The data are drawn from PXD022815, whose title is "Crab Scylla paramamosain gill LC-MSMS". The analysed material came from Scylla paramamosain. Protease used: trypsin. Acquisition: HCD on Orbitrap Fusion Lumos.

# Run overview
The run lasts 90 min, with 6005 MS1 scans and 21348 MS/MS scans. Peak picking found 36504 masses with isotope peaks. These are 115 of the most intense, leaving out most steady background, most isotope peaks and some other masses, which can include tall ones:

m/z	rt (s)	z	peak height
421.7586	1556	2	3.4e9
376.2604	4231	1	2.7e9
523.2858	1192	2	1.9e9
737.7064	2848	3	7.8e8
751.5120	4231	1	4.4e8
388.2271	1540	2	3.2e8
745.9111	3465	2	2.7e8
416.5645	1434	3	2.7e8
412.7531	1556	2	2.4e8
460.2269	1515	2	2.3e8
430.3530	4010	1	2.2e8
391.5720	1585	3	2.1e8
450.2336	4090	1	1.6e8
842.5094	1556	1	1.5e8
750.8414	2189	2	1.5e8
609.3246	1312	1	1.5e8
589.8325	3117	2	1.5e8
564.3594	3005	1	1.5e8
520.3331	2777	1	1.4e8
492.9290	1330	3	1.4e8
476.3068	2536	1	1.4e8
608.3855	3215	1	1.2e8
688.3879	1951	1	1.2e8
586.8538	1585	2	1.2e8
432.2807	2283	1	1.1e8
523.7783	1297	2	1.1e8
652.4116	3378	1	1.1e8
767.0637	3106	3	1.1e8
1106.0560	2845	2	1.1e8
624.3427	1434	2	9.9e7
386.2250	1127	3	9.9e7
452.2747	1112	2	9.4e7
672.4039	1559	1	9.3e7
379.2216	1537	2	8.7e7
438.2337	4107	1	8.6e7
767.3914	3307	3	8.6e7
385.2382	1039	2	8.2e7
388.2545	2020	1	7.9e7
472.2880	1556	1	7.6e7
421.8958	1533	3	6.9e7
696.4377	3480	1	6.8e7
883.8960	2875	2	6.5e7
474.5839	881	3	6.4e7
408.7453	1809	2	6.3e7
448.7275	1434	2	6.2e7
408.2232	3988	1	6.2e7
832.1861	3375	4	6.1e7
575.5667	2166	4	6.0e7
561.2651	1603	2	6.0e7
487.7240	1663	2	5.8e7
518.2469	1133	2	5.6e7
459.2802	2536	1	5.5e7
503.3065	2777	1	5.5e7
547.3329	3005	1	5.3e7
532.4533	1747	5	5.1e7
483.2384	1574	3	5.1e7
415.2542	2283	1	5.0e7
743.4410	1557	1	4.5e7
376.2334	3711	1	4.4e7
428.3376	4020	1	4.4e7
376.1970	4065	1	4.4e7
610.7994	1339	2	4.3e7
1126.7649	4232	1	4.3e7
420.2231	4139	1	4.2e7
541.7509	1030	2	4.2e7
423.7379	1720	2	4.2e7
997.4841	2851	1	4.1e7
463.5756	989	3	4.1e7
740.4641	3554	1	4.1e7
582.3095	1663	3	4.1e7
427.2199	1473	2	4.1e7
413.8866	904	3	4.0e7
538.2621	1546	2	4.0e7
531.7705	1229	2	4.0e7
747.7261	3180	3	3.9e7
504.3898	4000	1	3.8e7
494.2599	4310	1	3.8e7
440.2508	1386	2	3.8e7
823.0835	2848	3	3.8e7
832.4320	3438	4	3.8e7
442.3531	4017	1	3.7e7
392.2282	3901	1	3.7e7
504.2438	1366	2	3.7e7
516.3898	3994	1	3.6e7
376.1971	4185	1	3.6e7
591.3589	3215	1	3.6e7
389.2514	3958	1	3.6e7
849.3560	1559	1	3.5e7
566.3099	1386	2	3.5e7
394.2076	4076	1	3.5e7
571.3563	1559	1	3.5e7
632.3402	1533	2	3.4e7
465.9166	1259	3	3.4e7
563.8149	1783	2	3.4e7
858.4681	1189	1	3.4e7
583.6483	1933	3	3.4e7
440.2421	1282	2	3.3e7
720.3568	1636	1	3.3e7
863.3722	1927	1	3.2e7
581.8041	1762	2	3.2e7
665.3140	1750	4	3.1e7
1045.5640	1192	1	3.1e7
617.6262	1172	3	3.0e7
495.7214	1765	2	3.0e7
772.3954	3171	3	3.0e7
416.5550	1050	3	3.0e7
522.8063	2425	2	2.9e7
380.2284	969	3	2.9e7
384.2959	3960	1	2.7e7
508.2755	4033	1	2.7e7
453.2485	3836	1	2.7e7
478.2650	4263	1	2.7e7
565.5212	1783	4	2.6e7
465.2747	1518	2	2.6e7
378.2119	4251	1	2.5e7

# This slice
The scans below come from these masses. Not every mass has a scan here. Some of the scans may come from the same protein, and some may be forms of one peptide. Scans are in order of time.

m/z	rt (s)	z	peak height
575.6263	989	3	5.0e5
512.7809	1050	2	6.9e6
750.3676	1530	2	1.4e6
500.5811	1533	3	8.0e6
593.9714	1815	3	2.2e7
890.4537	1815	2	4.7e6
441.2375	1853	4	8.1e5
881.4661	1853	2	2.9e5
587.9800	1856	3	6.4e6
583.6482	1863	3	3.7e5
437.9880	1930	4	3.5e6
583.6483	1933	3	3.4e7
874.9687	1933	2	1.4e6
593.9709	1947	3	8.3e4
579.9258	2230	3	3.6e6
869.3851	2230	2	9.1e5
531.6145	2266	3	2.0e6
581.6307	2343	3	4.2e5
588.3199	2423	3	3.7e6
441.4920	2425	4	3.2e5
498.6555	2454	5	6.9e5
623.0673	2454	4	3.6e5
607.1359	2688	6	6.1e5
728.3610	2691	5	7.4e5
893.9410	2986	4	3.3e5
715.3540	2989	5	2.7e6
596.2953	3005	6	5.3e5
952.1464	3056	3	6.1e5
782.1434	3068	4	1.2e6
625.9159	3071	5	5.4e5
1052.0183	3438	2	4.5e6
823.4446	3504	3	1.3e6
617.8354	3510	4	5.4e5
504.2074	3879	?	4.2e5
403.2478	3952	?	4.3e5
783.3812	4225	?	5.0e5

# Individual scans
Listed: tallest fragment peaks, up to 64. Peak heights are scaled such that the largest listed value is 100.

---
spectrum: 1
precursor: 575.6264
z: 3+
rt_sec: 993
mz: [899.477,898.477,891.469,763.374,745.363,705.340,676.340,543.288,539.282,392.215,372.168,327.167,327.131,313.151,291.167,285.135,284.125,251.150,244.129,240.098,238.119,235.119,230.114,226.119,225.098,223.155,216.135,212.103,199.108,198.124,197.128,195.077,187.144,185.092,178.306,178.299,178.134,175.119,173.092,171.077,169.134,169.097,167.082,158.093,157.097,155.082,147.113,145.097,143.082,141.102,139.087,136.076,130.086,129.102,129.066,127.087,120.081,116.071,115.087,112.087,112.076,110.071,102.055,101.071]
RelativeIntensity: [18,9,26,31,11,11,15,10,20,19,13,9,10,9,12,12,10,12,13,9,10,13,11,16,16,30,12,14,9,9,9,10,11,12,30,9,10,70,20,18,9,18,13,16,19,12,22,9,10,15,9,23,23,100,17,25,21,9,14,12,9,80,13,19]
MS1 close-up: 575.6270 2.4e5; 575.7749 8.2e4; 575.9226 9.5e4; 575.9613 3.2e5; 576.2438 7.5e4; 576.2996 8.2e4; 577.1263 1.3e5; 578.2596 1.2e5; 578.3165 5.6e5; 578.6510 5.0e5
Match: M[+15.9949]TQTAATIKSHFTGSK - 0.90
Matched peaks:
imm Q	101.07
imm H	110.07
imm F	120.08
y1-H2O+	129.10
y1-NH3+	130.09
y1+	147.11
b2-CH4SO+	185.09
y2-H2O+	216.14
int(TAA-H2O)	226.12
int(TAA)	244.13
y3+	291.17
b3-CH4SO+	313.15
int(SHF)	372.17
y4+	392.22
y5+	539.28
y6+	676.34
y7-H2O+	745.36
y7+	763.37
y8+	891.47

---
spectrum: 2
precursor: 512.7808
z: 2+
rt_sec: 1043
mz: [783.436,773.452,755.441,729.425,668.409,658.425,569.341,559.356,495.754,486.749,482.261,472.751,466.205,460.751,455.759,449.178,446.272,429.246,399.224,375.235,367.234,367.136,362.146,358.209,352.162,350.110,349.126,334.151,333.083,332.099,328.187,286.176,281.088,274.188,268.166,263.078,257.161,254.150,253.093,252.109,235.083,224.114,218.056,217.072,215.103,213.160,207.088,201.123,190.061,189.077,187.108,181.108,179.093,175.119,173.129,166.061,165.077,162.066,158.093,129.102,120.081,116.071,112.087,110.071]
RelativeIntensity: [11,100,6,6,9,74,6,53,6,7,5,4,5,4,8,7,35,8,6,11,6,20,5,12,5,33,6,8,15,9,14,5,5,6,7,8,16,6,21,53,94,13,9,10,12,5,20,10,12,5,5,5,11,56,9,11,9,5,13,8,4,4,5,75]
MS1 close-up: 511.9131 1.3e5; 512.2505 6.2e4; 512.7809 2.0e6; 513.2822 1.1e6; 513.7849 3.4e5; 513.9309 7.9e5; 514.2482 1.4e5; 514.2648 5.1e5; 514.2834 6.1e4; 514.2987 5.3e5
Match: NHDVLATVR - 0.99
Matched peaks:
imm H	110.07
imm R-NH3	112.09
y1-NH3+	158.09
int(TV-CO)	173.13
y1+	175.12
int(DV-CO)	187.11
int(TV)	201.12
int(VL)	213.16
int(DV)	215.10
a2+	224.11
b2-NH3+	235.08
b2+	252.11
int(HD)	253.09
y2-NH3+	257.16
int(LAT-H2O)	268.17
y2+	274.19
int(LAT)	286.18
int(DVL)	328.19
b3-H2O+	349.13
b3-NH3+	350.11
int(HDV)	352.16
y3-NH3+	358.21
b3+	367.14
y3+	375.24
int(DVLA)	399.22
y4-NH3+	429.25
y4+	446.27
b4-NH3+	449.18
y8++	455.76
b4+	466.21
y5+	559.36
y6+	658.43
y7-H2O+	755.44
y7+	773.45

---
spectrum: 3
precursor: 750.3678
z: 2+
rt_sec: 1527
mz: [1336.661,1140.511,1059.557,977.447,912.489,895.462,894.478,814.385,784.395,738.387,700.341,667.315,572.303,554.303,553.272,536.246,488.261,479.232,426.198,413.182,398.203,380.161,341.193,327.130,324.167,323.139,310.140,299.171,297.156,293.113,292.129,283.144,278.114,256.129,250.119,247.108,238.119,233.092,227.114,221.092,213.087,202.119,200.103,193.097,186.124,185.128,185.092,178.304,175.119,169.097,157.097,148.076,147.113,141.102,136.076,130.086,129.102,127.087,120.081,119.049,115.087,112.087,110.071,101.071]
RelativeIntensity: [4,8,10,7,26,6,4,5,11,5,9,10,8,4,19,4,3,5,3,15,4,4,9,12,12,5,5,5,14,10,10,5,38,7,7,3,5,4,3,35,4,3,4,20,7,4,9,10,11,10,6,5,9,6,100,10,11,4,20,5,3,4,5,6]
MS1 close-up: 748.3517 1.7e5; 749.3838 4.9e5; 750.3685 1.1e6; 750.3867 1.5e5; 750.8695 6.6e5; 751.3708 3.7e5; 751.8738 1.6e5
Match: YGGYFPSRPDNVK - 0.99
Matched peaks:
imm R-NH3	112.09
imm F	120.08
y1-H2O+	129.10
y1-NH3+	130.09
imm Y	136.08
y1+	147.11
int(PS-CO)	157.10
int(PS)	185.09
a2+	193.10
int(PD)	213.09
b2+	221.09
a3+	250.12
b3+	278.11
int(PDN)	327.13
int(PSR)	341.19
int(PDNV)	426.20
int(FPSR)	488.26
int(PSRPD)	553.27
y5+	572.30
int(PSRPDN)	667.32
y8-H2O+	894.48
y8-NH3+	895.46
y8+	912.49
y9+	1059.56
b10+	1140.51
y12+	1336.66

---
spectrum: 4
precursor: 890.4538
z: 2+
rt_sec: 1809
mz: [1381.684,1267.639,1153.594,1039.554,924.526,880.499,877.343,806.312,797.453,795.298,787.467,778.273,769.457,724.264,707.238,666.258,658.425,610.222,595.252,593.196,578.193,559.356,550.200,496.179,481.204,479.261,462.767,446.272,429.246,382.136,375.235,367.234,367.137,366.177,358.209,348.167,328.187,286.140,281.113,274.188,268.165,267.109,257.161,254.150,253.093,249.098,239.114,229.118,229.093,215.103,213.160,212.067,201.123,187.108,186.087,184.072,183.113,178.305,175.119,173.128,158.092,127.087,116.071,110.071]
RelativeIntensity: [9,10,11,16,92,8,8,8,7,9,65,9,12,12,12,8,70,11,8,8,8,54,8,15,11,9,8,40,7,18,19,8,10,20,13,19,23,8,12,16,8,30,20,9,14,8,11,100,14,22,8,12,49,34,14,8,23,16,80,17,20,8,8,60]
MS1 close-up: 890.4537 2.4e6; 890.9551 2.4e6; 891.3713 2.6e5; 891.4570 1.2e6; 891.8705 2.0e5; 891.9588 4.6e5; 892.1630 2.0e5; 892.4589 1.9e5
Match: IDVANNNDHEVLATVR - 0.99
Matched peaks:
imm H	110.07
y1-NH3+	158.09
y1+	175.12
int(AN)	186.09
int(DV-CO)	187.11
a2+	201.12
int(VL)	213.16
int(DV)	215.10
int(NN)	229.09
b2+	229.12
int(HE-CO)	239.11
int(HE-H2O)	249.10
int(DH)	253.09
y2-NH3+	257.16
int(HE)	267.11
y2+	274.19
int(DVA)	286.14
b3+	328.19
int(HEV-H2O)	348.17
y3-NH3+	358.21
int(HEV)	366.18
int(NDH)	367.14
y3+	375.24
int(DHE)	382.14
y4-NH3+	429.25
y4+	446.27
y8++	462.77
int(HEVL)	479.26
int(DHEV)	481.20
int(NDHE)	496.18
y5+	559.36
y6+	658.43
y7-H2O+	769.46
y7+	787.47
y8+	924.53
y9+	1039.55
y10+	1153.59
y11+	1267.64
y12+	1381.68

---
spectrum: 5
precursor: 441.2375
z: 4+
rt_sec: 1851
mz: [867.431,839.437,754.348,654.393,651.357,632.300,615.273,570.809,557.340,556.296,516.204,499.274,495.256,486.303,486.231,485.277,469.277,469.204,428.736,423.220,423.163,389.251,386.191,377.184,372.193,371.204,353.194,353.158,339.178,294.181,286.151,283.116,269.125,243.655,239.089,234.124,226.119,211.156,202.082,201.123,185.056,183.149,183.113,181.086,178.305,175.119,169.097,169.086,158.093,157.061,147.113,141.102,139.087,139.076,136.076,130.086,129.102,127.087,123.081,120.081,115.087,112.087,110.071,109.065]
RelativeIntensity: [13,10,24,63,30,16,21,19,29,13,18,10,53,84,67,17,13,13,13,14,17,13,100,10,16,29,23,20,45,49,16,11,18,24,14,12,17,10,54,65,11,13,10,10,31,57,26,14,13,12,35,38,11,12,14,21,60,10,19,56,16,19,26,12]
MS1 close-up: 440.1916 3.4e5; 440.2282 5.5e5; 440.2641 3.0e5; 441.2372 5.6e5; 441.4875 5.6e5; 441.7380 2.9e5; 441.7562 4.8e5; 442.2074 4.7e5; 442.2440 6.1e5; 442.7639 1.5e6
Match: RVDDERIINGVSNFK - 0.99
Matched peaks:
imm R-NH3	112.09
b2-NH3++	120.08
y1-H2O+	129.10
y1-NH3+	130.09
y1+	147.11
y2+	294.18
b3-H2O+	353.19
b3+	371.20
b6-H2O++	377.18
b6++	386.19
b4-NH3+	469.20
b4+	486.23
y4+	495.26
b8++	499.27
int(DDER)	516.20
b9++	556.30
b5+	615.27
b6-NH3+	754.35
b7-NH3+	867.43

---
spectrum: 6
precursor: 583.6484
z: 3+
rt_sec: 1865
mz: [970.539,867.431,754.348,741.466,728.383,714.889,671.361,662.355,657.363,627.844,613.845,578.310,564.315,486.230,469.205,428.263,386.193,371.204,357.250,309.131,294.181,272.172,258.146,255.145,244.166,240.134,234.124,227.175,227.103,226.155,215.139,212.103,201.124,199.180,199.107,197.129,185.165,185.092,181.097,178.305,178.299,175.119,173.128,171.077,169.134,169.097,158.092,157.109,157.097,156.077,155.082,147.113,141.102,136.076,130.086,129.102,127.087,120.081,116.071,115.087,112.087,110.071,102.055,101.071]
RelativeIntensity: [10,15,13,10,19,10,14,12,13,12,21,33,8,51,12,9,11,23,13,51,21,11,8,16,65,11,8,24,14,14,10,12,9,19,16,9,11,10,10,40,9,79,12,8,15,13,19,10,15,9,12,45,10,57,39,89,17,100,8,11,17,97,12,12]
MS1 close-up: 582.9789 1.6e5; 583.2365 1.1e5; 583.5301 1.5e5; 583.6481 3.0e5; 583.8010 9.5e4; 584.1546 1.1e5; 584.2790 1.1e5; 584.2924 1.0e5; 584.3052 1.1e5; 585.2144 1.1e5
Match: RVDDERIITGVSNFK - 0.99
Matched peaks:
imm E	102.06
imm R-NH3	112.09
b2-NH3++	120.08
y1-H2O+	129.10
y1-NH3+	130.09
y1+	147.11
int(TGV-H2O)	240.13
int(TGV)	258.15
y2+	294.18
b3+	371.20
b6++	386.19
b4-NH3+	469.21
b4+	486.23
b10++	578.31
b11++	627.84
b12-H2O++	662.36
b12++	671.36
b13++	728.38
b6-NH3+	754.35
b7-NH3+	867.43

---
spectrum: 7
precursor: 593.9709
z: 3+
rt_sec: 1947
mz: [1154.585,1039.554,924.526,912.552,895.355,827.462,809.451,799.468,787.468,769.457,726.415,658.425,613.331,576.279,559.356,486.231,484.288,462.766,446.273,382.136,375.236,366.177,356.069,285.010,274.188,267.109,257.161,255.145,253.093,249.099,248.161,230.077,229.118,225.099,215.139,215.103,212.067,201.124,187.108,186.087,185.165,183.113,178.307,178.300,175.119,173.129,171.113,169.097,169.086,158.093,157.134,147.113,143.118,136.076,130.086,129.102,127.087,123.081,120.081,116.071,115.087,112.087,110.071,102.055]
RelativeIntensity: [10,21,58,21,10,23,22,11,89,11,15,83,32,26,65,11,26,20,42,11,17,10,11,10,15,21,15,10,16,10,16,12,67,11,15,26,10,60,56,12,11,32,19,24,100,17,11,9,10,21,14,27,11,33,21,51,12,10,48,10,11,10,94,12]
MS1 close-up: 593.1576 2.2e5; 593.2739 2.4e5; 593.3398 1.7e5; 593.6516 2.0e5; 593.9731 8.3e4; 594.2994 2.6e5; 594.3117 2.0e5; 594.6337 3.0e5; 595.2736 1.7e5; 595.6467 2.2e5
The same neutral mass as scan 4, at another charge, but 2 min later. The peaks in common include that scan's y3+, y4+, y5+, y6+, y7+, y8+, y8++ and y9+.
Match: IDVANNNDHEVLATVR - 0.99
Matched peaks:
imm E	102.06
imm H	110.07
imm R-NH3	112.09
int(VA-CO)	143.12
y1-NH3+	158.09
int(VA)	171.11
y1+	175.12
int(AN)	186.09
int(DV-CO)	187.11
a2+	201.12
int(DV)	215.10
int(DH-CO)	225.10
b2+	229.12
int(ND)	230.08
int(HE-H2O)	249.10
int(DH)	253.09
y2-NH3+	257.16
int(HE)	267.11
y2+	274.19
int(HEV)	366.18
y3+	375.24
int(DHE)	382.14
y4+	446.27
y8++	462.77
y5+	559.36
y6+	658.43
y7-H2O+	769.46
y7+	787.47
y8+	924.53
y9+	1039.55
Likely co-fragmented peptide: RVLDELTLTK/2 at m/z 594.35, with y1+ 147.11, y2+ 248.16, b4+ 484.29, b5+ 613.33, b6+ 726.42, b7+ 827.46

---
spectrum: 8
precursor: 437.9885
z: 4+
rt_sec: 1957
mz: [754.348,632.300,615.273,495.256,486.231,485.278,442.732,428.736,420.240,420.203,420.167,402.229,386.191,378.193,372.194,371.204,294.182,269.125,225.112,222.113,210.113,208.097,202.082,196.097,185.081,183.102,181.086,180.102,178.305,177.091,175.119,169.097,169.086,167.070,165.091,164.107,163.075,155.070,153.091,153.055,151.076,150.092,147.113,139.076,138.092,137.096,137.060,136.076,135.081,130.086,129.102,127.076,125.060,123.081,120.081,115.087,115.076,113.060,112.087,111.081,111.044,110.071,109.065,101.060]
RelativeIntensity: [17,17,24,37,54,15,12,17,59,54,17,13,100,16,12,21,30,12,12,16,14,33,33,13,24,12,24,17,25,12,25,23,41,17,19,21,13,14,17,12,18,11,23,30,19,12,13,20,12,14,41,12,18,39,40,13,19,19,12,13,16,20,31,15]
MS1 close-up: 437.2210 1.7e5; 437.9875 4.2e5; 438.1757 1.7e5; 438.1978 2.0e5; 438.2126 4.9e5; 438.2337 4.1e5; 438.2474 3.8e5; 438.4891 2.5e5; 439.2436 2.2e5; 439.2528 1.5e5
The same neutral mass as scan 6, in a different charge state, but 2 min later. Recurring here: scan 6's b3+, b4+, b6++, y1+ and y2+.
Match: RVDDERIITGVSNFK - 0.99
Matched peaks:
imm R-NH3	112.09
b2-NH3++	120.08
y1-H2O+	129.10
y1-NH3+	130.09
y1+	147.11
y2+	294.18
b3+	371.20
b6++	386.19
b7++	442.73
b4+	486.23
y4+	495.26
b5+	615.27
b6-NH3+	754.35

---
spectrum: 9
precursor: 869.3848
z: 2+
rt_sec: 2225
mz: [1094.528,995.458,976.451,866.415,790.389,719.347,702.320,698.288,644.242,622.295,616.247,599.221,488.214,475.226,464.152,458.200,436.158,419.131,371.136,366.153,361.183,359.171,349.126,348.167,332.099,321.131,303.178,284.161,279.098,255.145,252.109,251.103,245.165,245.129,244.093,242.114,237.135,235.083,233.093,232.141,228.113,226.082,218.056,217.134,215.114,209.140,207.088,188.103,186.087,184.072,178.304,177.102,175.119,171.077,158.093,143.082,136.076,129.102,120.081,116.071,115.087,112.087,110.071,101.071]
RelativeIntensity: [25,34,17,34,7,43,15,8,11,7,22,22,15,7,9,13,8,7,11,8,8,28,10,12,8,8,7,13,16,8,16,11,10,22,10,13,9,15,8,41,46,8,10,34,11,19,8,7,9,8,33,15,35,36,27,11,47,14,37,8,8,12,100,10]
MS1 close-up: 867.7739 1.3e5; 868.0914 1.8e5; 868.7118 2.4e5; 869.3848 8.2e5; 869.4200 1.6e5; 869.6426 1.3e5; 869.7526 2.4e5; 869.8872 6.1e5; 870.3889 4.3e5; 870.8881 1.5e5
Match: YDNNHVEFPFNEGR - 0.99
Matched peaks:
imm H	110.07
imm R-NH3	112.09
imm F	120.08
imm Y	136.08
y1-NH3+	158.09
y1+	175.12
int(HV-CO)	209.14
y2-NH3+	215.11
int(FP-CO)	217.13
int(NE-H2O)	226.08
y2+	232.14
int(HV)	237.14
int(NE)	244.09
int(FP)	245.13
a2+	251.10
int(NH)	252.11
b2+	279.10
int(PFN)	359.17
y3+	361.18
int(NNH)	366.15
y4-NH3+	458.20
y4+	475.23
int(PFNE)	488.21
a5+	616.25
y5+	622.30
b5+	644.24
y6-NH3+	702.32
y6+	719.35
y7+	866.42
y8+	995.46
y9+	1094.53

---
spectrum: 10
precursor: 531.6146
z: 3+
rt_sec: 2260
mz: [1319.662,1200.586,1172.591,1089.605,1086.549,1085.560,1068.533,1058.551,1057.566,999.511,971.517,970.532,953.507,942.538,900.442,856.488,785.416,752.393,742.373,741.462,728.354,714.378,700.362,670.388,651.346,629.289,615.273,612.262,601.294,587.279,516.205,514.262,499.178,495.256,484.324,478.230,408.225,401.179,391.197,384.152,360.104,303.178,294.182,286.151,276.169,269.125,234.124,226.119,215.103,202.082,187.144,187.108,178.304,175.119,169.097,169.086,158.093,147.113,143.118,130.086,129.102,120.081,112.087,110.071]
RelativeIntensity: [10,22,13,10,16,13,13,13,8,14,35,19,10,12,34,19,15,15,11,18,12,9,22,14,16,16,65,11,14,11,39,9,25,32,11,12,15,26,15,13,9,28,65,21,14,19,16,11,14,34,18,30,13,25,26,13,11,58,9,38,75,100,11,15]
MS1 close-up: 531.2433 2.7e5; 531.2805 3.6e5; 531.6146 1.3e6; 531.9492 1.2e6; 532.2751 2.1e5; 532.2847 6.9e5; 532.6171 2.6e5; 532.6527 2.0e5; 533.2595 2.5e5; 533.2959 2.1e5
Against scan 6, this peptide measures about 156.10 Da lighter. Recurring here: scan 6's y1+ and y2+. Shifted by that mass: that scan's b3+ to 215.10 (b2+ here).
Match: VDDERIITGVSNFK - 0.99
Matched peaks:
imm R-NH3	112.09
imm F	120.08
y1-H2O+	129.10
y1-NH3+	130.09
y1+	147.11
a2+	187.11
b2+	215.10
y2-H2O+	276.17
y2+	294.18
int(DDE)	360.10
y3-NH3+	391.20
int(DER)	401.18
y3+	408.23
y4-NH3+	478.23
int(RIIT)	484.32
y4+	495.26
int(DERI)	514.26
int(DDER)	516.21
a5+	587.28
b5+	615.27
y6+	651.35
a6+	700.36
b6+	728.35
y7+	752.39
a9+	971.52
b9+	999.51

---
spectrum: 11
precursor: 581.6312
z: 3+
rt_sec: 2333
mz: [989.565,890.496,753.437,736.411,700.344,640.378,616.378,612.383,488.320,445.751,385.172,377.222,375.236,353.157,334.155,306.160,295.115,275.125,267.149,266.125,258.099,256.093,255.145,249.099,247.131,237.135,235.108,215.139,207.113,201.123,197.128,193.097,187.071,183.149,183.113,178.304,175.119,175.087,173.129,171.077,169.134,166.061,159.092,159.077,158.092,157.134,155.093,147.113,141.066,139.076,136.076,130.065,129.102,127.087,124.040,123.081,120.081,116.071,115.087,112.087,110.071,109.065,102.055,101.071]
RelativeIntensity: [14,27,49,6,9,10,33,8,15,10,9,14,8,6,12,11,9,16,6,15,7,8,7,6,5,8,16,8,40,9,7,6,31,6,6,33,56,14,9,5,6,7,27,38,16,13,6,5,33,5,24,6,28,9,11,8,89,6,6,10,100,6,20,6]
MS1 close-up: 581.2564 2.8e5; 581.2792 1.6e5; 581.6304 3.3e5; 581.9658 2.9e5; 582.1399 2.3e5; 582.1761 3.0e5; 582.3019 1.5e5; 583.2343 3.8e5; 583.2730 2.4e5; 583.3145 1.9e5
Match: GESFFWVHHQLTVR - 0.99
Matched peaks:
imm Q	101.07
imm E	102.06
imm H	110.07
imm R-NH3	112.09
imm F	120.08
y1-NH3+	158.09
a2+	159.08
imm W	159.09
int(TV-CO)	173.13
y1+	175.12
int(TV-H2O)	183.11
b2+	187.07
int(LT-H2O)	197.13
int(TV)	201.12
int(SF-CO)	207.11
int(LT)	215.14
int(SF)	235.11
int(VH)	237.14
int(HH-CO)	247.13
b3-H2O+	256.09
int(HQ)	266.13
int(HH)	275.13
int(FW-CO)	306.16
int(FW)	334.16
y3+	375.24
y6++	377.22
y7++	445.75
y4+	488.32
y5+	616.38
y6-NH3+	736.41
y6+	753.44
y7+	890.50
y8+	989.57

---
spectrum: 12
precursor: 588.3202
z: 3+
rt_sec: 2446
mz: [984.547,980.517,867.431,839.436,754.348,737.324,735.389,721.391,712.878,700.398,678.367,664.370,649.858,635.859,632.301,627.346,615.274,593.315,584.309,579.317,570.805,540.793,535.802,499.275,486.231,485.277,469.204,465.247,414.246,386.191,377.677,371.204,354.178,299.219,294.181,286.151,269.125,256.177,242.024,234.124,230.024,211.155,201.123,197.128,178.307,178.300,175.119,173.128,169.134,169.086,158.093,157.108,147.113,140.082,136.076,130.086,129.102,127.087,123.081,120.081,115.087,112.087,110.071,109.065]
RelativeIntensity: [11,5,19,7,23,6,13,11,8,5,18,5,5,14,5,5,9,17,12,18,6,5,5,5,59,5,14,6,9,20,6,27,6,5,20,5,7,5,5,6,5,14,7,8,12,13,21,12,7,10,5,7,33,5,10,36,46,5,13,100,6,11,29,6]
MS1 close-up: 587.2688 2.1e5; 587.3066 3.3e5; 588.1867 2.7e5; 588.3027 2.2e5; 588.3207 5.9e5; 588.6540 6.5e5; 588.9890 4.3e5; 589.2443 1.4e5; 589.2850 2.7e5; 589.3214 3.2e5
Match: RVDDERIITSLGNFK - 0.99
Matched peaks:
imm R-NH3	112.09
b2-NH3++	120.08
y1-H2O+	129.10
y1-NH3+	130.09
y1+	147.11
int(SL-CO)	173.13
int(SL)	201.12
b2+	256.18
int(ER)	286.15
y2+	294.18
b3-NH3+	354.18
b3+	371.20
b6-NH3++	377.68
b6++	386.19
y4+	465.25
b4-NH3+	469.20
b4+	486.23
b8++	499.28
b9-H2O++	540.79
b10-H2O++	584.31
b10++	593.32
b5+	615.27
b11++	649.86
b12++	678.37
b13++	735.39
b6-NH3+	754.35
b7-NH3+	867.43
b8-NH3+	980.52

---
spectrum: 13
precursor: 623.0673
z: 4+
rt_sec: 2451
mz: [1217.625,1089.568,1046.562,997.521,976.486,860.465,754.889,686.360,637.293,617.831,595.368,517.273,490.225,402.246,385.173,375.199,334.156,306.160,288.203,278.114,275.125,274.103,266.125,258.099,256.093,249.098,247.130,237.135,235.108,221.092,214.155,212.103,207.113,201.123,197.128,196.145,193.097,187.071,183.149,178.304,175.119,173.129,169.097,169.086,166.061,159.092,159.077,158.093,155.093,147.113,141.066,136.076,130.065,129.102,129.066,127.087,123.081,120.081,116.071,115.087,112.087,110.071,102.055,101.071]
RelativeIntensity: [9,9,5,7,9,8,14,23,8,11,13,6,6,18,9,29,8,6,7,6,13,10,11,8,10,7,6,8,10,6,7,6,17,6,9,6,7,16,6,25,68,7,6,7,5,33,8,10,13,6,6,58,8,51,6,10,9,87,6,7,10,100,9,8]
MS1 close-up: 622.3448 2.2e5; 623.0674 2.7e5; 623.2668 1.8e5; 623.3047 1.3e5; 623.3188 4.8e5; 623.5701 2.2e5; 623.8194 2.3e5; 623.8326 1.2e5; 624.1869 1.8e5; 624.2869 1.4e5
Match: KGESFFWVHHQLTVRFDAER - 0.90
Matched peaks:
imm Q	101.07
imm E	102.06
imm H	110.07
imm R-NH3	112.09
imm F	120.08
y1-NH3+	158.09
int(GE-CO)	159.08
imm W	159.09
b2-NH3+	169.10
int(TV-CO)	173.13
y1+	175.12
int(GE)	187.07
int(TV)	201.12
int(SF-CO)	207.11
int(SF)	235.11
int(VH)	237.14
int(HH-CO)	247.13
int(GES-H2O)	256.09
int(HQ)	266.13
int(GES)	274.10
int(HH)	275.13
int(FW-CO)	306.16
int(FW)	334.16
y3+	375.20
b4-NH3+	385.17
y4+	490.23
y10++	617.83
y5+	637.29
y11++	686.36
y12++	754.89
y8-NH3+	976.49
y9-NH3+	1089.57
y10-NH3+	1217.63

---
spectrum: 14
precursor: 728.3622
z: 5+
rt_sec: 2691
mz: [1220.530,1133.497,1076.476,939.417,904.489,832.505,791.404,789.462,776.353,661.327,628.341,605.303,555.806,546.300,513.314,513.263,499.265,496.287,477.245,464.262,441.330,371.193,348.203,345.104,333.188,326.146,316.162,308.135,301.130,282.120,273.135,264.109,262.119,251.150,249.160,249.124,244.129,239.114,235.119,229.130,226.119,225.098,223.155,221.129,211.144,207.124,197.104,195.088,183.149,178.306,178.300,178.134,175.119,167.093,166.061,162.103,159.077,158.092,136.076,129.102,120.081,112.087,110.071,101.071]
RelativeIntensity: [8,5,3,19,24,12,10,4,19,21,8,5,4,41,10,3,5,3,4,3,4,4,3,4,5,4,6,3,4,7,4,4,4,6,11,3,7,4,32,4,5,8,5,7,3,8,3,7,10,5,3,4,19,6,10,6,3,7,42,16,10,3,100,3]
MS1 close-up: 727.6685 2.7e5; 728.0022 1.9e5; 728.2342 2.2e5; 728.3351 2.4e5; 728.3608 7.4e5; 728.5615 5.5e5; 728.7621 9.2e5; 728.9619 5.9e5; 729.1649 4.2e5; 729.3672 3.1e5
Match: IYDKIRDPHLEQLSHTFNPLSGHYDDGGVSAR - 0.90
Matched peaks:
imm Q	101.07
imm H	110.07
imm R-NH3	112.09
imm F	120.08
imm Y	136.08
y1-NH3+	158.09
int(SA)	159.08
int(GH-CO)	167.09
y1+	175.12
int(PL-CO)	183.15
int(GH)	195.09
int(SH-CO)	197.10
int(PH-CO)	207.12
int(PL)	211.14
int(TF-CO)	221.13
int(HL-CO)	223.16
int(SH)	225.10
y2-NH3+	229.13
int(PH)	235.12
int(HT)	239.11
int(DK)	244.13
int(TF)	249.12
a2+	249.16
int(HL)	251.15
int(FN)	262.12
int(SGH-H2O)	264.11
int(HY-CO)	273.14
int(SGH)	282.12
int(HY)	301.13
int(SHT-H2O)	308.14
y3-NH3+	316.16
int(SHT)	326.15
y3+	333.19
int(DDGG)	345.10
int(PHL)	348.20
int(LEQ)	371.19
int(PHLE)	477.25
int(DKIR)	513.31
y6+	546.30
int(PHLEQ)	605.30
y7+	661.33
y8+	776.35
b6+	789.46
b7+	904.49
y9+	939.42
y10+	1076.48
y11+	1133.50
y12+	1220.53

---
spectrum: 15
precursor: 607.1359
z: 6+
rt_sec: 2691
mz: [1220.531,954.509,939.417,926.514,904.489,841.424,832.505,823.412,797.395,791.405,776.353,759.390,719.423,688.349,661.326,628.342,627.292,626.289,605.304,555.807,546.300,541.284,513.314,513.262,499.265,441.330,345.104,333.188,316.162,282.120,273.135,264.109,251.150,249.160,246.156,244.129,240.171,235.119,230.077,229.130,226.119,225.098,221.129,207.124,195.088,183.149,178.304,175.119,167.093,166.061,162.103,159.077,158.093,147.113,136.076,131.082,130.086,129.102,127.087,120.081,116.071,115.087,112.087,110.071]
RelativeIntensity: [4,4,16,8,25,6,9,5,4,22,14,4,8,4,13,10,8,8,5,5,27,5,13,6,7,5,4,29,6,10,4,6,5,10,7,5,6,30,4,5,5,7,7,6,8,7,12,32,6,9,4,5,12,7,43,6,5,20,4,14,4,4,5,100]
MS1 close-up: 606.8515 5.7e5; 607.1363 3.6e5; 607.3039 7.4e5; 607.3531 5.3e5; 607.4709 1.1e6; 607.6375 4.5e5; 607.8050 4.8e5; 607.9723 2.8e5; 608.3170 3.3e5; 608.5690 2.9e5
Same neutral mass as scan 14, at another charge and at about the same time. Shared peaks include scan 14's b7+, y1+, y3+, y6+, y7+, y8+, y9+ and y12+.
Match: IYDKIRDPHLEQLSHTFNPLSGHYDDGGVSAR - 0.90
Matched peaks:
imm H	110.07
imm R-NH3	112.09
imm F	120.08
int(SA-CO)	131.08
imm Y	136.08
y1-NH3+	158.09
int(SA)	159.08
int(GH-CO)	167.09
y1+	175.12
int(GH)	195.09
int(PH-CO)	207.12
int(SH)	225.10
y2-NH3+	229.13
int(DGG)	230.08
int(PH)	235.12
int(DK)	244.13
y2+	246.16
a2+	249.16
int(HL)	251.15
int(SGH-H2O)	264.11
int(SGH)	282.12
y3-NH3+	316.16
y3+	333.19
int(DDGG)	345.10
int(DKIR)	513.31
y6+	546.30
int(PHLEQ)	605.30
y7+	661.33
y8+	776.35
b7+	904.49
y9+	939.42
y12+	1220.53

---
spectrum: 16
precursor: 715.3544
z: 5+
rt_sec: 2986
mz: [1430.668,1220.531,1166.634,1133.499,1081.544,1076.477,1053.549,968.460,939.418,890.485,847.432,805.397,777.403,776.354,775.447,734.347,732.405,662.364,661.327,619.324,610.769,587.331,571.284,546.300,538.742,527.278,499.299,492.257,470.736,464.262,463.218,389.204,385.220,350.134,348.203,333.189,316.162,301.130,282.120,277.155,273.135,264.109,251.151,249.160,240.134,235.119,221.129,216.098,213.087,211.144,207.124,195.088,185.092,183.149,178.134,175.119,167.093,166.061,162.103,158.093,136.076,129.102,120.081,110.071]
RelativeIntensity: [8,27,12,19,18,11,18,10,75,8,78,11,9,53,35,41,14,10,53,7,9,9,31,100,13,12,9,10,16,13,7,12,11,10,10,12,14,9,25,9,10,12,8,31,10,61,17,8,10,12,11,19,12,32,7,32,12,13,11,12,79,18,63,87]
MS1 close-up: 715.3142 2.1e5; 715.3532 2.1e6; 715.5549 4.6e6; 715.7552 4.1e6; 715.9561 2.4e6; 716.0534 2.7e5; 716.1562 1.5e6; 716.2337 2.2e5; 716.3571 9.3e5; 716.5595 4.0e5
Match: IYGEIRDPHLKELSQTFDPLSGHYDDGGVSAR - 0.99
Matched peaks:
imm H	110.07
imm F	120.08
imm Y	136.08
y1-NH3+	158.09
int(GH-CO)	167.09
y1+	175.12
int(PL-CO)	183.15
int(DP-CO)	185.09
int(GH)	195.09
int(PH-CO)	207.12
int(PL)	211.14
int(DP)	213.09
int(SQ)	216.10
int(PH)	235.12
a2+	249.16
int(HL)	251.15
int(SGH-H2O)	264.11
int(HY-CO)	273.14
b2+	277.16
int(SGH)	282.12
int(HY)	301.13
b3-H2O+	316.16
y3+	333.19
int(PHL)	348.20
int(YGE)	350.13
int(IRD)	385.22
b4+	463.22
int(PLSGH)	492.26
y10++	538.74
y6+	546.30
y12++	610.77
y7+	661.33
b6+	732.41
y8+	776.35
b7+	847.43
y9+	939.42
a9+	1053.55
y10+	1076.48
b9+	1081.54
y11+	1133.50
y12+	1220.53
y14+	1430.67

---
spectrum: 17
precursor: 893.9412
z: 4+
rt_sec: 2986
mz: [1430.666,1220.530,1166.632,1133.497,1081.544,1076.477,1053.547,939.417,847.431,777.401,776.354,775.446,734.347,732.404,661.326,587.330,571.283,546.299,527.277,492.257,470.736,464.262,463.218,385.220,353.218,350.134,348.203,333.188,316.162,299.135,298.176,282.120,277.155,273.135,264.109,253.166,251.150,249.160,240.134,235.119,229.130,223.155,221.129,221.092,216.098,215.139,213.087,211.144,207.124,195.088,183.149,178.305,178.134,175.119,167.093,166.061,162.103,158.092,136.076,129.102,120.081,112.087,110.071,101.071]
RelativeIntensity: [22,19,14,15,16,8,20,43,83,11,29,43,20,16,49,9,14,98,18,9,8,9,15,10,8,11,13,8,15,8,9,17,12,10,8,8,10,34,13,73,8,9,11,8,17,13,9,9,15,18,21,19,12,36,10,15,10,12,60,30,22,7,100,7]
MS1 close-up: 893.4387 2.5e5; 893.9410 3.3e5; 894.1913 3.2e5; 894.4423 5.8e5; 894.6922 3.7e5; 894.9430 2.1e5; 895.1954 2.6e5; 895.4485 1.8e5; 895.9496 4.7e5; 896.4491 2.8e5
The same neutral mass as scan 16, at another charge and at about the same time. The peaks in common include scan 16's y6+, y7+, y8+, y9+, y10+, y11+, y12+ and y14+.
Match: IYGEIRDPHLKELSQTFDPLSGHYDDGGVSAR - 0.90
Matched peaks:
imm Q	101.07
imm H	110.07
imm R-NH3	112.09
imm F	120.08
imm Y	136.08
y1-NH3+	158.09
int(GH-CO)	167.09
y1+	175.12
int(PL-CO)	183.15
int(GH)	195.09
int(PH-CO)	207.12
int(PL)	211.14
int(DP)	213.09
int(SQ)	216.10
int(YG)	221.09
int(HL-CO)	223.16
y2-NH3+	229.13
int(PH)	235.12
a2+	249.16
int(HL)	251.15
int(SGH-H2O)	264.11
b2+	277.16
int(SGH)	282.12
int(PLS)	298.18
b3-H2O+	316.16
y3+	333.19
int(PHL)	348.20
int(YGE)	350.13
int(IRD)	385.22
b4+	463.22
int(PLSGH)	492.26
y6+	546.30
y7+	661.33
b6+	732.40
y8+	776.35
b7+	847.43
y9+	939.42
a9+	1053.55
y10+	1076.48
b9+	1081.54
y11+	1133.50
y12+	1220.53
y14+	1430.67

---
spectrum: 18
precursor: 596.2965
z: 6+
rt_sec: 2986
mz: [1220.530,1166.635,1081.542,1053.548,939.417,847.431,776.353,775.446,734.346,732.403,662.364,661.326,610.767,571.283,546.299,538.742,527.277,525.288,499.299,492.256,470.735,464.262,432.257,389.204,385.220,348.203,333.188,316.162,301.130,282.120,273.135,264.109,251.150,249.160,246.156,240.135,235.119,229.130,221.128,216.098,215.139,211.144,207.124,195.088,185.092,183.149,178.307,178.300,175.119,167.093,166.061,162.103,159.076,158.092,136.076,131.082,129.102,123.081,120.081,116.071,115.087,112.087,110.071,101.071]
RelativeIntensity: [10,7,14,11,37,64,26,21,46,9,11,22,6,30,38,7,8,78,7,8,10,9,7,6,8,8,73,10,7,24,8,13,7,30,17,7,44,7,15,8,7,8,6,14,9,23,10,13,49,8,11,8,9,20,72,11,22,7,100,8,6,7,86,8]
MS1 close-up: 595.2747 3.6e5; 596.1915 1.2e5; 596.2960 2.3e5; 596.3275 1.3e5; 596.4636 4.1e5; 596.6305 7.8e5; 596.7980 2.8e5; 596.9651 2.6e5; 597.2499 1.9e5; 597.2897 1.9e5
Same neutral mass as scan 16, in a different charge state and at about the same time. Shared peaks include that scan's y3+, y6+, y7+, y8+, y9+, y10++, y12+ and y12++.
Match: IYGEIRDPHLKELSQTFDPLSGHYDDGGVSAR - 0.90
Matched peaks:
imm Q	101.07
imm H	110.07
imm R-NH3	112.09
imm F	120.08
int(SA-CO)	131.08
imm Y	136.08
y1-NH3+	158.09
int(SA)	159.08
int(GH-CO)	167.09
y1+	175.12
int(PL-CO)	183.15
int(GH)	195.09
int(PH-CO)	207.12
int(PL)	211.14
int(SQ)	216.10
y2-NH3+	229.13
int(PH)	235.12
y2+	246.16
a2+	249.16
int(HL)	251.15
int(SGH-H2O)	264.11
int(HY-CO)	273.14
int(SGH)	282.12
int(HY)	301.13
b3-H2O+	316.16
y3+	333.19
int(PHL)	348.20
int(IRD)	385.22
y4+	432.26
int(PLSGH)	492.26
y10++	538.74
y6+	546.30
y12++	610.77
y7+	661.33
b6+	732.40
y8+	776.35
b7+	847.43
y9+	939.42
a9+	1053.55
b9+	1081.54
y12+	1220.53

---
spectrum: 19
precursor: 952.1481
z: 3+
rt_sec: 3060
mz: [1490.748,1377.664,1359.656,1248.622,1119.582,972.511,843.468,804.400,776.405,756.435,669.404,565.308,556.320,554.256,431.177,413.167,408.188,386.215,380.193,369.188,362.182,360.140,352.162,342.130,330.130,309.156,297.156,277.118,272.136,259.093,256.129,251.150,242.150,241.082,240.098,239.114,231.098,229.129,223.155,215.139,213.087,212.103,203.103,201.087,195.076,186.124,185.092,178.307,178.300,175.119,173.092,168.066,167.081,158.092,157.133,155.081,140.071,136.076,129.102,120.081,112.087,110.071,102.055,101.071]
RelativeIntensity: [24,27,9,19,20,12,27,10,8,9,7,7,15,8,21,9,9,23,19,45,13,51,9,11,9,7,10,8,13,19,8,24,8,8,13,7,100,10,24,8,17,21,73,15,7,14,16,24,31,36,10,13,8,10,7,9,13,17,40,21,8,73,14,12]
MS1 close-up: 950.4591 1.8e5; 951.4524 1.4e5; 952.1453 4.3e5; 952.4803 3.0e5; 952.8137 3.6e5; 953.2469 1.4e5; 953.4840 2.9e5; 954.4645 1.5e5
Match: TEEAIQQGKELHIEEFESSLGLPNR - 0.99
Matched peaks:
imm Q	101.07
imm E	102.06
imm H	110.07
imm R-NH3	112.09
imm F	120.08
y1-NH3+	158.09
int(EA-CO)	173.09
y1+	175.12
int(GK)	186.12
int(EA)	201.09
a2+	203.10
int(PN)	212.10
b2-H2O+	213.09
int(LH-CO)	223.16
b2+	231.10
int(EE-H2O)	241.08
int(IQ)	242.15
int(LH)	251.15
int(EE)	259.09
y2-NH3+	272.14
int(EF)	277.12
int(EEA)	330.13
b3-H2O+	342.13
b3+	360.14
int(ELH-H2O)	362.18
y3-NH3+	369.19
int(ELH)	380.19
y3+	386.22
b4-H2O+	413.17
b4+	431.18
y5+	556.32
y6+	669.40
y7+	756.44
y8+	843.47
y9+	972.51
y10+	1119.58
y11+	1248.62
y12-H2O+	1359.66
y12+	1377.66
y13+	1490.75

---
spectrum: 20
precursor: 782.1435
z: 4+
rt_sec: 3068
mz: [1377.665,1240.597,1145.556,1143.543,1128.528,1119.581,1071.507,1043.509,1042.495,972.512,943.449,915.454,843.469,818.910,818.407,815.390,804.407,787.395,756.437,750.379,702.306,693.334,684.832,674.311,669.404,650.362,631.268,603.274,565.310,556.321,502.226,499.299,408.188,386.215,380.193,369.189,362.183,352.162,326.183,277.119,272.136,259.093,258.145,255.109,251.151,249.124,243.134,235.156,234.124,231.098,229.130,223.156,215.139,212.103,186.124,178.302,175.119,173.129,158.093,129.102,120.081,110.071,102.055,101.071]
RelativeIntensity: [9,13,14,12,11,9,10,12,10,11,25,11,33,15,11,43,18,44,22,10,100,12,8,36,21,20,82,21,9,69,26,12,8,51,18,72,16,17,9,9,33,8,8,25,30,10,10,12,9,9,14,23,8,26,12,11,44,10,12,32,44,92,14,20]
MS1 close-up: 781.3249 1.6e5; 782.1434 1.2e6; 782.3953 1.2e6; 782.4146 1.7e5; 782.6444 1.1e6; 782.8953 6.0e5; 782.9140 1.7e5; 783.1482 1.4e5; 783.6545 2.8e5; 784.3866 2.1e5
Relative to scan 19, the neutral mass is about 271.12 Da heavier. Shared peaks include scan 19's y3+, y5+, y6+, y7+, y8+, y9+, y10+ and y12+. Shifted by that mass: scan 19's b2+ to 502.23 (b4+ here), b3+ to 631.27 (b5+ here), b4+ to 702.31 (b6+ here).
Match: DRTEEAIQQGKELHIEEFESSLGLPNR - 0.99
Matched peaks:
imm Q	101.07
imm E	102.06
imm H	110.07
imm F	120.08
y1-NH3+	158.09
y1+	175.12
int(GK)	186.12
int(PN)	212.10
int(EL-CO)	215.14
int(LH-CO)	223.16
int(TE)	231.10
int(EL)	243.13
int(EF-CO)	249.12
int(LH)	251.15
b2-NH3+	255.11
int(KE)	258.15
int(EE)	259.09
b2+	272.14
int(EF)	277.12
int(ELH-H2O)	362.18
y3-NH3+	369.19
int(ELH)	380.19
y3+	386.22
y4+	499.30
b4+	502.23
y5+	556.32
a5+	603.27
b5+	631.27
y6+	669.40
a6+	674.31
b12++	693.33
b6+	702.31
y7+	756.44
a7+	787.40
b7+	815.39
b14++	818.41
b14++ M+1	818.91
y8+	843.47
a8+	915.45
b8+	943.45
y9+	972.51
a9+	1043.51
b9+	1071.51
y10+	1119.58
b10+	1128.53
y12+	1377.67

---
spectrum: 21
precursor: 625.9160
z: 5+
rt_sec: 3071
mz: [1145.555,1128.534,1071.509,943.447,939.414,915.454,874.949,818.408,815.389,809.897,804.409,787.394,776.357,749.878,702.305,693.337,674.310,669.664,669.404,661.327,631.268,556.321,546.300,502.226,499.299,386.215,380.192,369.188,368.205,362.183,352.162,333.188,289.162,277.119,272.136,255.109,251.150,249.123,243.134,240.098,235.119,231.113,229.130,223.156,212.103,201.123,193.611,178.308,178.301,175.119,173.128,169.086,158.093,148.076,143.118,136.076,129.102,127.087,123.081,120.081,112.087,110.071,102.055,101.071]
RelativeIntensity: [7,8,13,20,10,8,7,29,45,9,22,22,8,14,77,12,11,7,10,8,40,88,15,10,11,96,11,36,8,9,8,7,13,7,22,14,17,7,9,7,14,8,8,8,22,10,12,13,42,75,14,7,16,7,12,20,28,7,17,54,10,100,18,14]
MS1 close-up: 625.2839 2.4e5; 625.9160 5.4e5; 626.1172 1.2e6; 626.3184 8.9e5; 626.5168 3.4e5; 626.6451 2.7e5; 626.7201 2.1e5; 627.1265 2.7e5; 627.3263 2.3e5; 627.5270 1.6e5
Same neutral mass as scan 20, at another charge and at about the same time. Recurring here: that scan's b10+, b12++, b14++, y1+, y3+, y4+, y5+ and y6+.
Match: DRTEEAIQQGKELHIEEFESSLGLPNR - 0.99
Matched peaks:
imm Q	101.07
imm E	102.06
imm H	110.07
imm R-NH3	112.09
imm F	120.08
y1-NH3+	158.09
int(SL-CO)	173.13
y1+	175.12
y3++	193.61
int(SL)	201.12
int(PN)	212.10
int(LH-CO)	223.16
int(EL)	243.13
int(EF-CO)	249.12
int(LH)	251.15
b2-NH3+	255.11
b2+	272.14
int(EF)	277.12
y2+	289.16
int(ELH-H2O)	362.18
y3-H2O+	368.21
y3-NH3+	369.19
int(ELH)	380.19
y3+	386.22
y4+	499.30
b4+	502.23
y5+	556.32
b5+	631.27
y6+	669.40
b17+++	669.66
a6+	674.31
b12++	693.34
b6+	702.31
b13++	749.88
a7+	787.39
b14-NH3++	809.90
b7+	815.39
b14++	818.41
b15++	874.95
a8+	915.45
b8+	943.45
b9+	1071.51
b10+	1128.53

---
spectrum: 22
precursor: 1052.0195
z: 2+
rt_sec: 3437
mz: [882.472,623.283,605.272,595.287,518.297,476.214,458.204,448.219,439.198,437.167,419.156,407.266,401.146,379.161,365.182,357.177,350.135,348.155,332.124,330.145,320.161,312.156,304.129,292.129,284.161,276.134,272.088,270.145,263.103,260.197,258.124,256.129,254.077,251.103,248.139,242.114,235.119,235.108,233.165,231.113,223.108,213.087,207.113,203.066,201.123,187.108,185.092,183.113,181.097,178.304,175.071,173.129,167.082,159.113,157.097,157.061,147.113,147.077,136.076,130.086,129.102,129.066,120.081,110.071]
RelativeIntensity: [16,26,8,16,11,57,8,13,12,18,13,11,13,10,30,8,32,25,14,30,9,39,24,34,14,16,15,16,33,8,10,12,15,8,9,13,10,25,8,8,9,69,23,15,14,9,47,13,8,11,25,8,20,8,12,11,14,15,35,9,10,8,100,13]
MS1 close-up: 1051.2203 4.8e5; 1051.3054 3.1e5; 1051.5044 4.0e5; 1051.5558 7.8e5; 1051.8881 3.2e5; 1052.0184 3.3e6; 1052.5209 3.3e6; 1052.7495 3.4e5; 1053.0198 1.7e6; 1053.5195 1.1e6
Match: SSFDSSVTVPDVPSYQFIK - 0.90
Matched peaks:
imm F	120.08
y1-H2O+	129.10
y1-NH3+	130.09
imm Y	136.08
a2+	147.08
y1+	147.11
b2-H2O+	157.06
b2+	175.07
y2+	260.20
int(VPS)	284.16
b3-H2O+	304.13
int(VPD)	312.16
int(PSY-H2O)	330.15
int(SFD-H2O)	332.12
int(PSY)	348.16
int(SFD)	350.14
int(SYQ)	379.16
y3+	407.27
b4-H2O+	419.16
b4+	437.17
int(YQF)	439.20
int(PSYQ)	476.21
y4-NH3+	518.30
int(PSYQF)	623.28
y7+	882.47

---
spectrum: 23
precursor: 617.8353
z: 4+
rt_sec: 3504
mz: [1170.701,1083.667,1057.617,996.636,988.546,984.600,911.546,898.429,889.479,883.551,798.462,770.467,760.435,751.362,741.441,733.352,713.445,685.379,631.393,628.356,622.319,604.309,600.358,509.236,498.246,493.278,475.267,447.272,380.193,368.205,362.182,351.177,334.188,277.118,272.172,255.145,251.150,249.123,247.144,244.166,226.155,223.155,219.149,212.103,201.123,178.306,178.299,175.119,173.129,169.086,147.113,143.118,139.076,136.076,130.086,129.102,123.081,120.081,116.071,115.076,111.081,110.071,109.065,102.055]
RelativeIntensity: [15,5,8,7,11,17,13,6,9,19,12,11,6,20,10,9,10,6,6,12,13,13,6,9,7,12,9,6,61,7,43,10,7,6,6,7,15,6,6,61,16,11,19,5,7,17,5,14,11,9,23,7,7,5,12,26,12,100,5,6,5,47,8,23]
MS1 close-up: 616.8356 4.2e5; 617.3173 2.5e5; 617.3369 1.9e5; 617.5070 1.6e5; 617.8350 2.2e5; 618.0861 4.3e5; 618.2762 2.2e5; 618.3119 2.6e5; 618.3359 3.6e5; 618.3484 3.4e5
Match: ELHIEEFESSLGLPNRFLIPK - 0.90
Matched peaks:
a1+	102.06
imm H	110.07
imm F	120.08
y1-H2O+	129.10
y1-NH3+	130.09
y1+	147.11
int(SL-CO)	173.13
int(SL)	201.12
int(PN)	212.10
int(LH-CO)	223.16
y2-H2O+	226.16
y2+	244.17
b4++	247.14
int(EF-CO)	249.12
int(LH)	251.15
int(EF)	277.12
b3-H2O+	362.18
int(PNR)	368.21
b3+	380.19
b4-H2O+	475.27
b4+	493.28
int(HIEE)	509.24
b5-H2O+	604.31
b5+	622.32
int(PNRFL)	628.36
b6-H2O+	733.35
int(PNRFLI)	741.44
b6+	751.36
b7+	898.43
y8+	984.60

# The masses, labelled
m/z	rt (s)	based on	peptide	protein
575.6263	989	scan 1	M[+15.9949]TQTAATIKSHFTGSK	a variant or close relative of Hemocyanin subunit 1 (A0A0U1ZVT9)
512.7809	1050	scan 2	NHDVLATVR	a variant or close relative of Hemocyanin subunit 1 (A0A0U1ZVT9)
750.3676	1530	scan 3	YGGYFPSRPDNVK	a variant or close relative of Hemocyanin subunit 1 (A0A0U1ZVT9)
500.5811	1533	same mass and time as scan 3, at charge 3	YGGYFPSRPDNVK	a variant or close relative of Hemocyanin subunit 1 (A0A0U1ZVT9)
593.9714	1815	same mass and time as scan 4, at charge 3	IDVANNNDHEVLATVR	a variant or close relative of Hemocyanin subunit 1 (A0A0U1ZVT9)
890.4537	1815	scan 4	IDVANNNDHEVLATVR	a variant or close relative of Hemocyanin subunit 1 (A0A0U1ZVT9)
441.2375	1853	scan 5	RVDDERIINGVSNFK	a variant or close relative of Hemocyanin subunit 1 (A0A0U1ZVT9)
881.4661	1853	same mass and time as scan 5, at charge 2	RVDDERIINGVSNFK	a variant or close relative of Hemocyanin subunit 1 (A0A0U1ZVT9)
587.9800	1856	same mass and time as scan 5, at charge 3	RVDDERIINGVSNFK	a variant or close relative of Hemocyanin subunit 1 (A0A0U1ZVT9)
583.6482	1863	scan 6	RVDDERIITGVSNFK	a variant or close relative of Hemocyanin subunit 1 (A0A0U1ZVT9)
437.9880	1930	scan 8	RVDDERIITGVSNFK	a variant or close relative of Hemocyanin subunit 1 (A0A0U1ZVT9)
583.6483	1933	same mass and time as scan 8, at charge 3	RVDDERIITGVSNFK	a variant or close relative of Hemocyanin subunit 1 (A0A0U1ZVT9)
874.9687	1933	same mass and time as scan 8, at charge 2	RVDDERIITGVSNFK	a variant or close relative of Hemocyanin subunit 1 (A0A0U1ZVT9)
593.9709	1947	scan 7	IDVANNNDHEVLATVR	a variant or close relative of Hemocyanin subunit 1 (A0A0U1ZVT9)
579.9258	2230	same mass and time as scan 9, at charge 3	YDNNHVEFPFNEGR	a variant or close relative of Hemocyanin subunit 1 (A0A0U1ZVT9)
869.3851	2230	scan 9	YDNNHVEFPFNEGR	a variant or close relative of Hemocyanin subunit 1 (A0A0U1ZVT9)
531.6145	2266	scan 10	VDDERIITGVSNFK	a variant or close relative of Hemocyanin subunit 1 (A0A0U1ZVT9)
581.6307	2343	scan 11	GESFFWVHHQLTVR	a variant or close relative of Hemocyanin subunit 1 (A0A0U1ZVT9)
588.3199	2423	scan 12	RVDDERIITSLGNFK	a variant or close relative of Hemocyanin subunit 1 (A0A0U1ZVT9)
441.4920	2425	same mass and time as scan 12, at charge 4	RVDDERIITSLGNFK	a variant or close relative of Hemocyanin subunit 1 (A0A0U1ZVT9)
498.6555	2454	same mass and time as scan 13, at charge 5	KGESFFWVHHQLTVRFDAER	a variant or close relative of Hemocyanin subunit 1 (A0A0U1ZVT9)
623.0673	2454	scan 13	KGESFFWVHHQLTVRFDAER	a variant or close relative of Hemocyanin subunit 1 (A0A0U1ZVT9)
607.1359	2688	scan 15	IYDKIRDPHLEQLSHTFNPLSGHYDDGGVSAR	a variant or close relative of Hemocyanin subunit 1 (A0A0U1ZVT9)
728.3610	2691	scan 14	IYDKIRDPHLEQLSHTFNPLSGHYDDGGVSAR	a variant or close relative of Hemocyanin subunit 1 (A0A0U1ZVT9)
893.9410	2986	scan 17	IYGEIRDPHLKELSQTFDPLSGHYDDGGVSAR	a variant or close relative of Hemocyanin subunit 1 (A0A0U1ZVT9)
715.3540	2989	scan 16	IYGEIRDPHLKELSQTFDPLSGHYDDGGVSAR	a variant or close relative of Hemocyanin subunit 1 (A0A0U1ZVT9)
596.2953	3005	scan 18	IYGEIRDPHLKELSQTFDPLSGHYDDGGVSAR	a variant or close relative of Hemocyanin subunit 1 (A0A0U1ZVT9)
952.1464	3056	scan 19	TEEAIQQGKELHIEEFESSLGLPNR	a variant or close relative of Hemocyanin subunit 1 (A0A0U1ZVT9)
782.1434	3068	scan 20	DRTEEAIQQGKELHIEEFESSLGLPNR	a variant or close relative of Hemocyanin subunit 1 (A0A0U1ZVT9)
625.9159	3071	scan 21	DRTEEAIQQGKELHIEEFESSLGLPNR	a variant or close relative of Hemocyanin subunit 1 (A0A0U1ZVT9)
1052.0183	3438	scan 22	SSFDSSVTVPDVPSYQFIK	a variant or close relative of Hemocyanin subunit 1 (A0A0U1ZVT9)
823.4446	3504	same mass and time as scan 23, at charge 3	ELHIEEFESSLGLPNRFLIPK	a variant or close relative of Hemocyanin subunit 1 (A0A0U1ZVT9)
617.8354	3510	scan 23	ELHIEEFESSLGLPNRFLIPK	a variant or close relative of Hemocyanin subunit 1 (A0A0U1ZVT9)
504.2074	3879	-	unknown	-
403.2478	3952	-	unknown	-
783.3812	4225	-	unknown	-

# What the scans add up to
- Scans 1, 2, 3, 4, 5, 6, 7, 8, 9, 10, 11, 12, 13, 14, 15, 16, 17, 18, 19, 20, 21, 22 and 23: 17 peptides of Hemocyanin subunit 1 (A0A0U1ZVT9) or of its close relatives.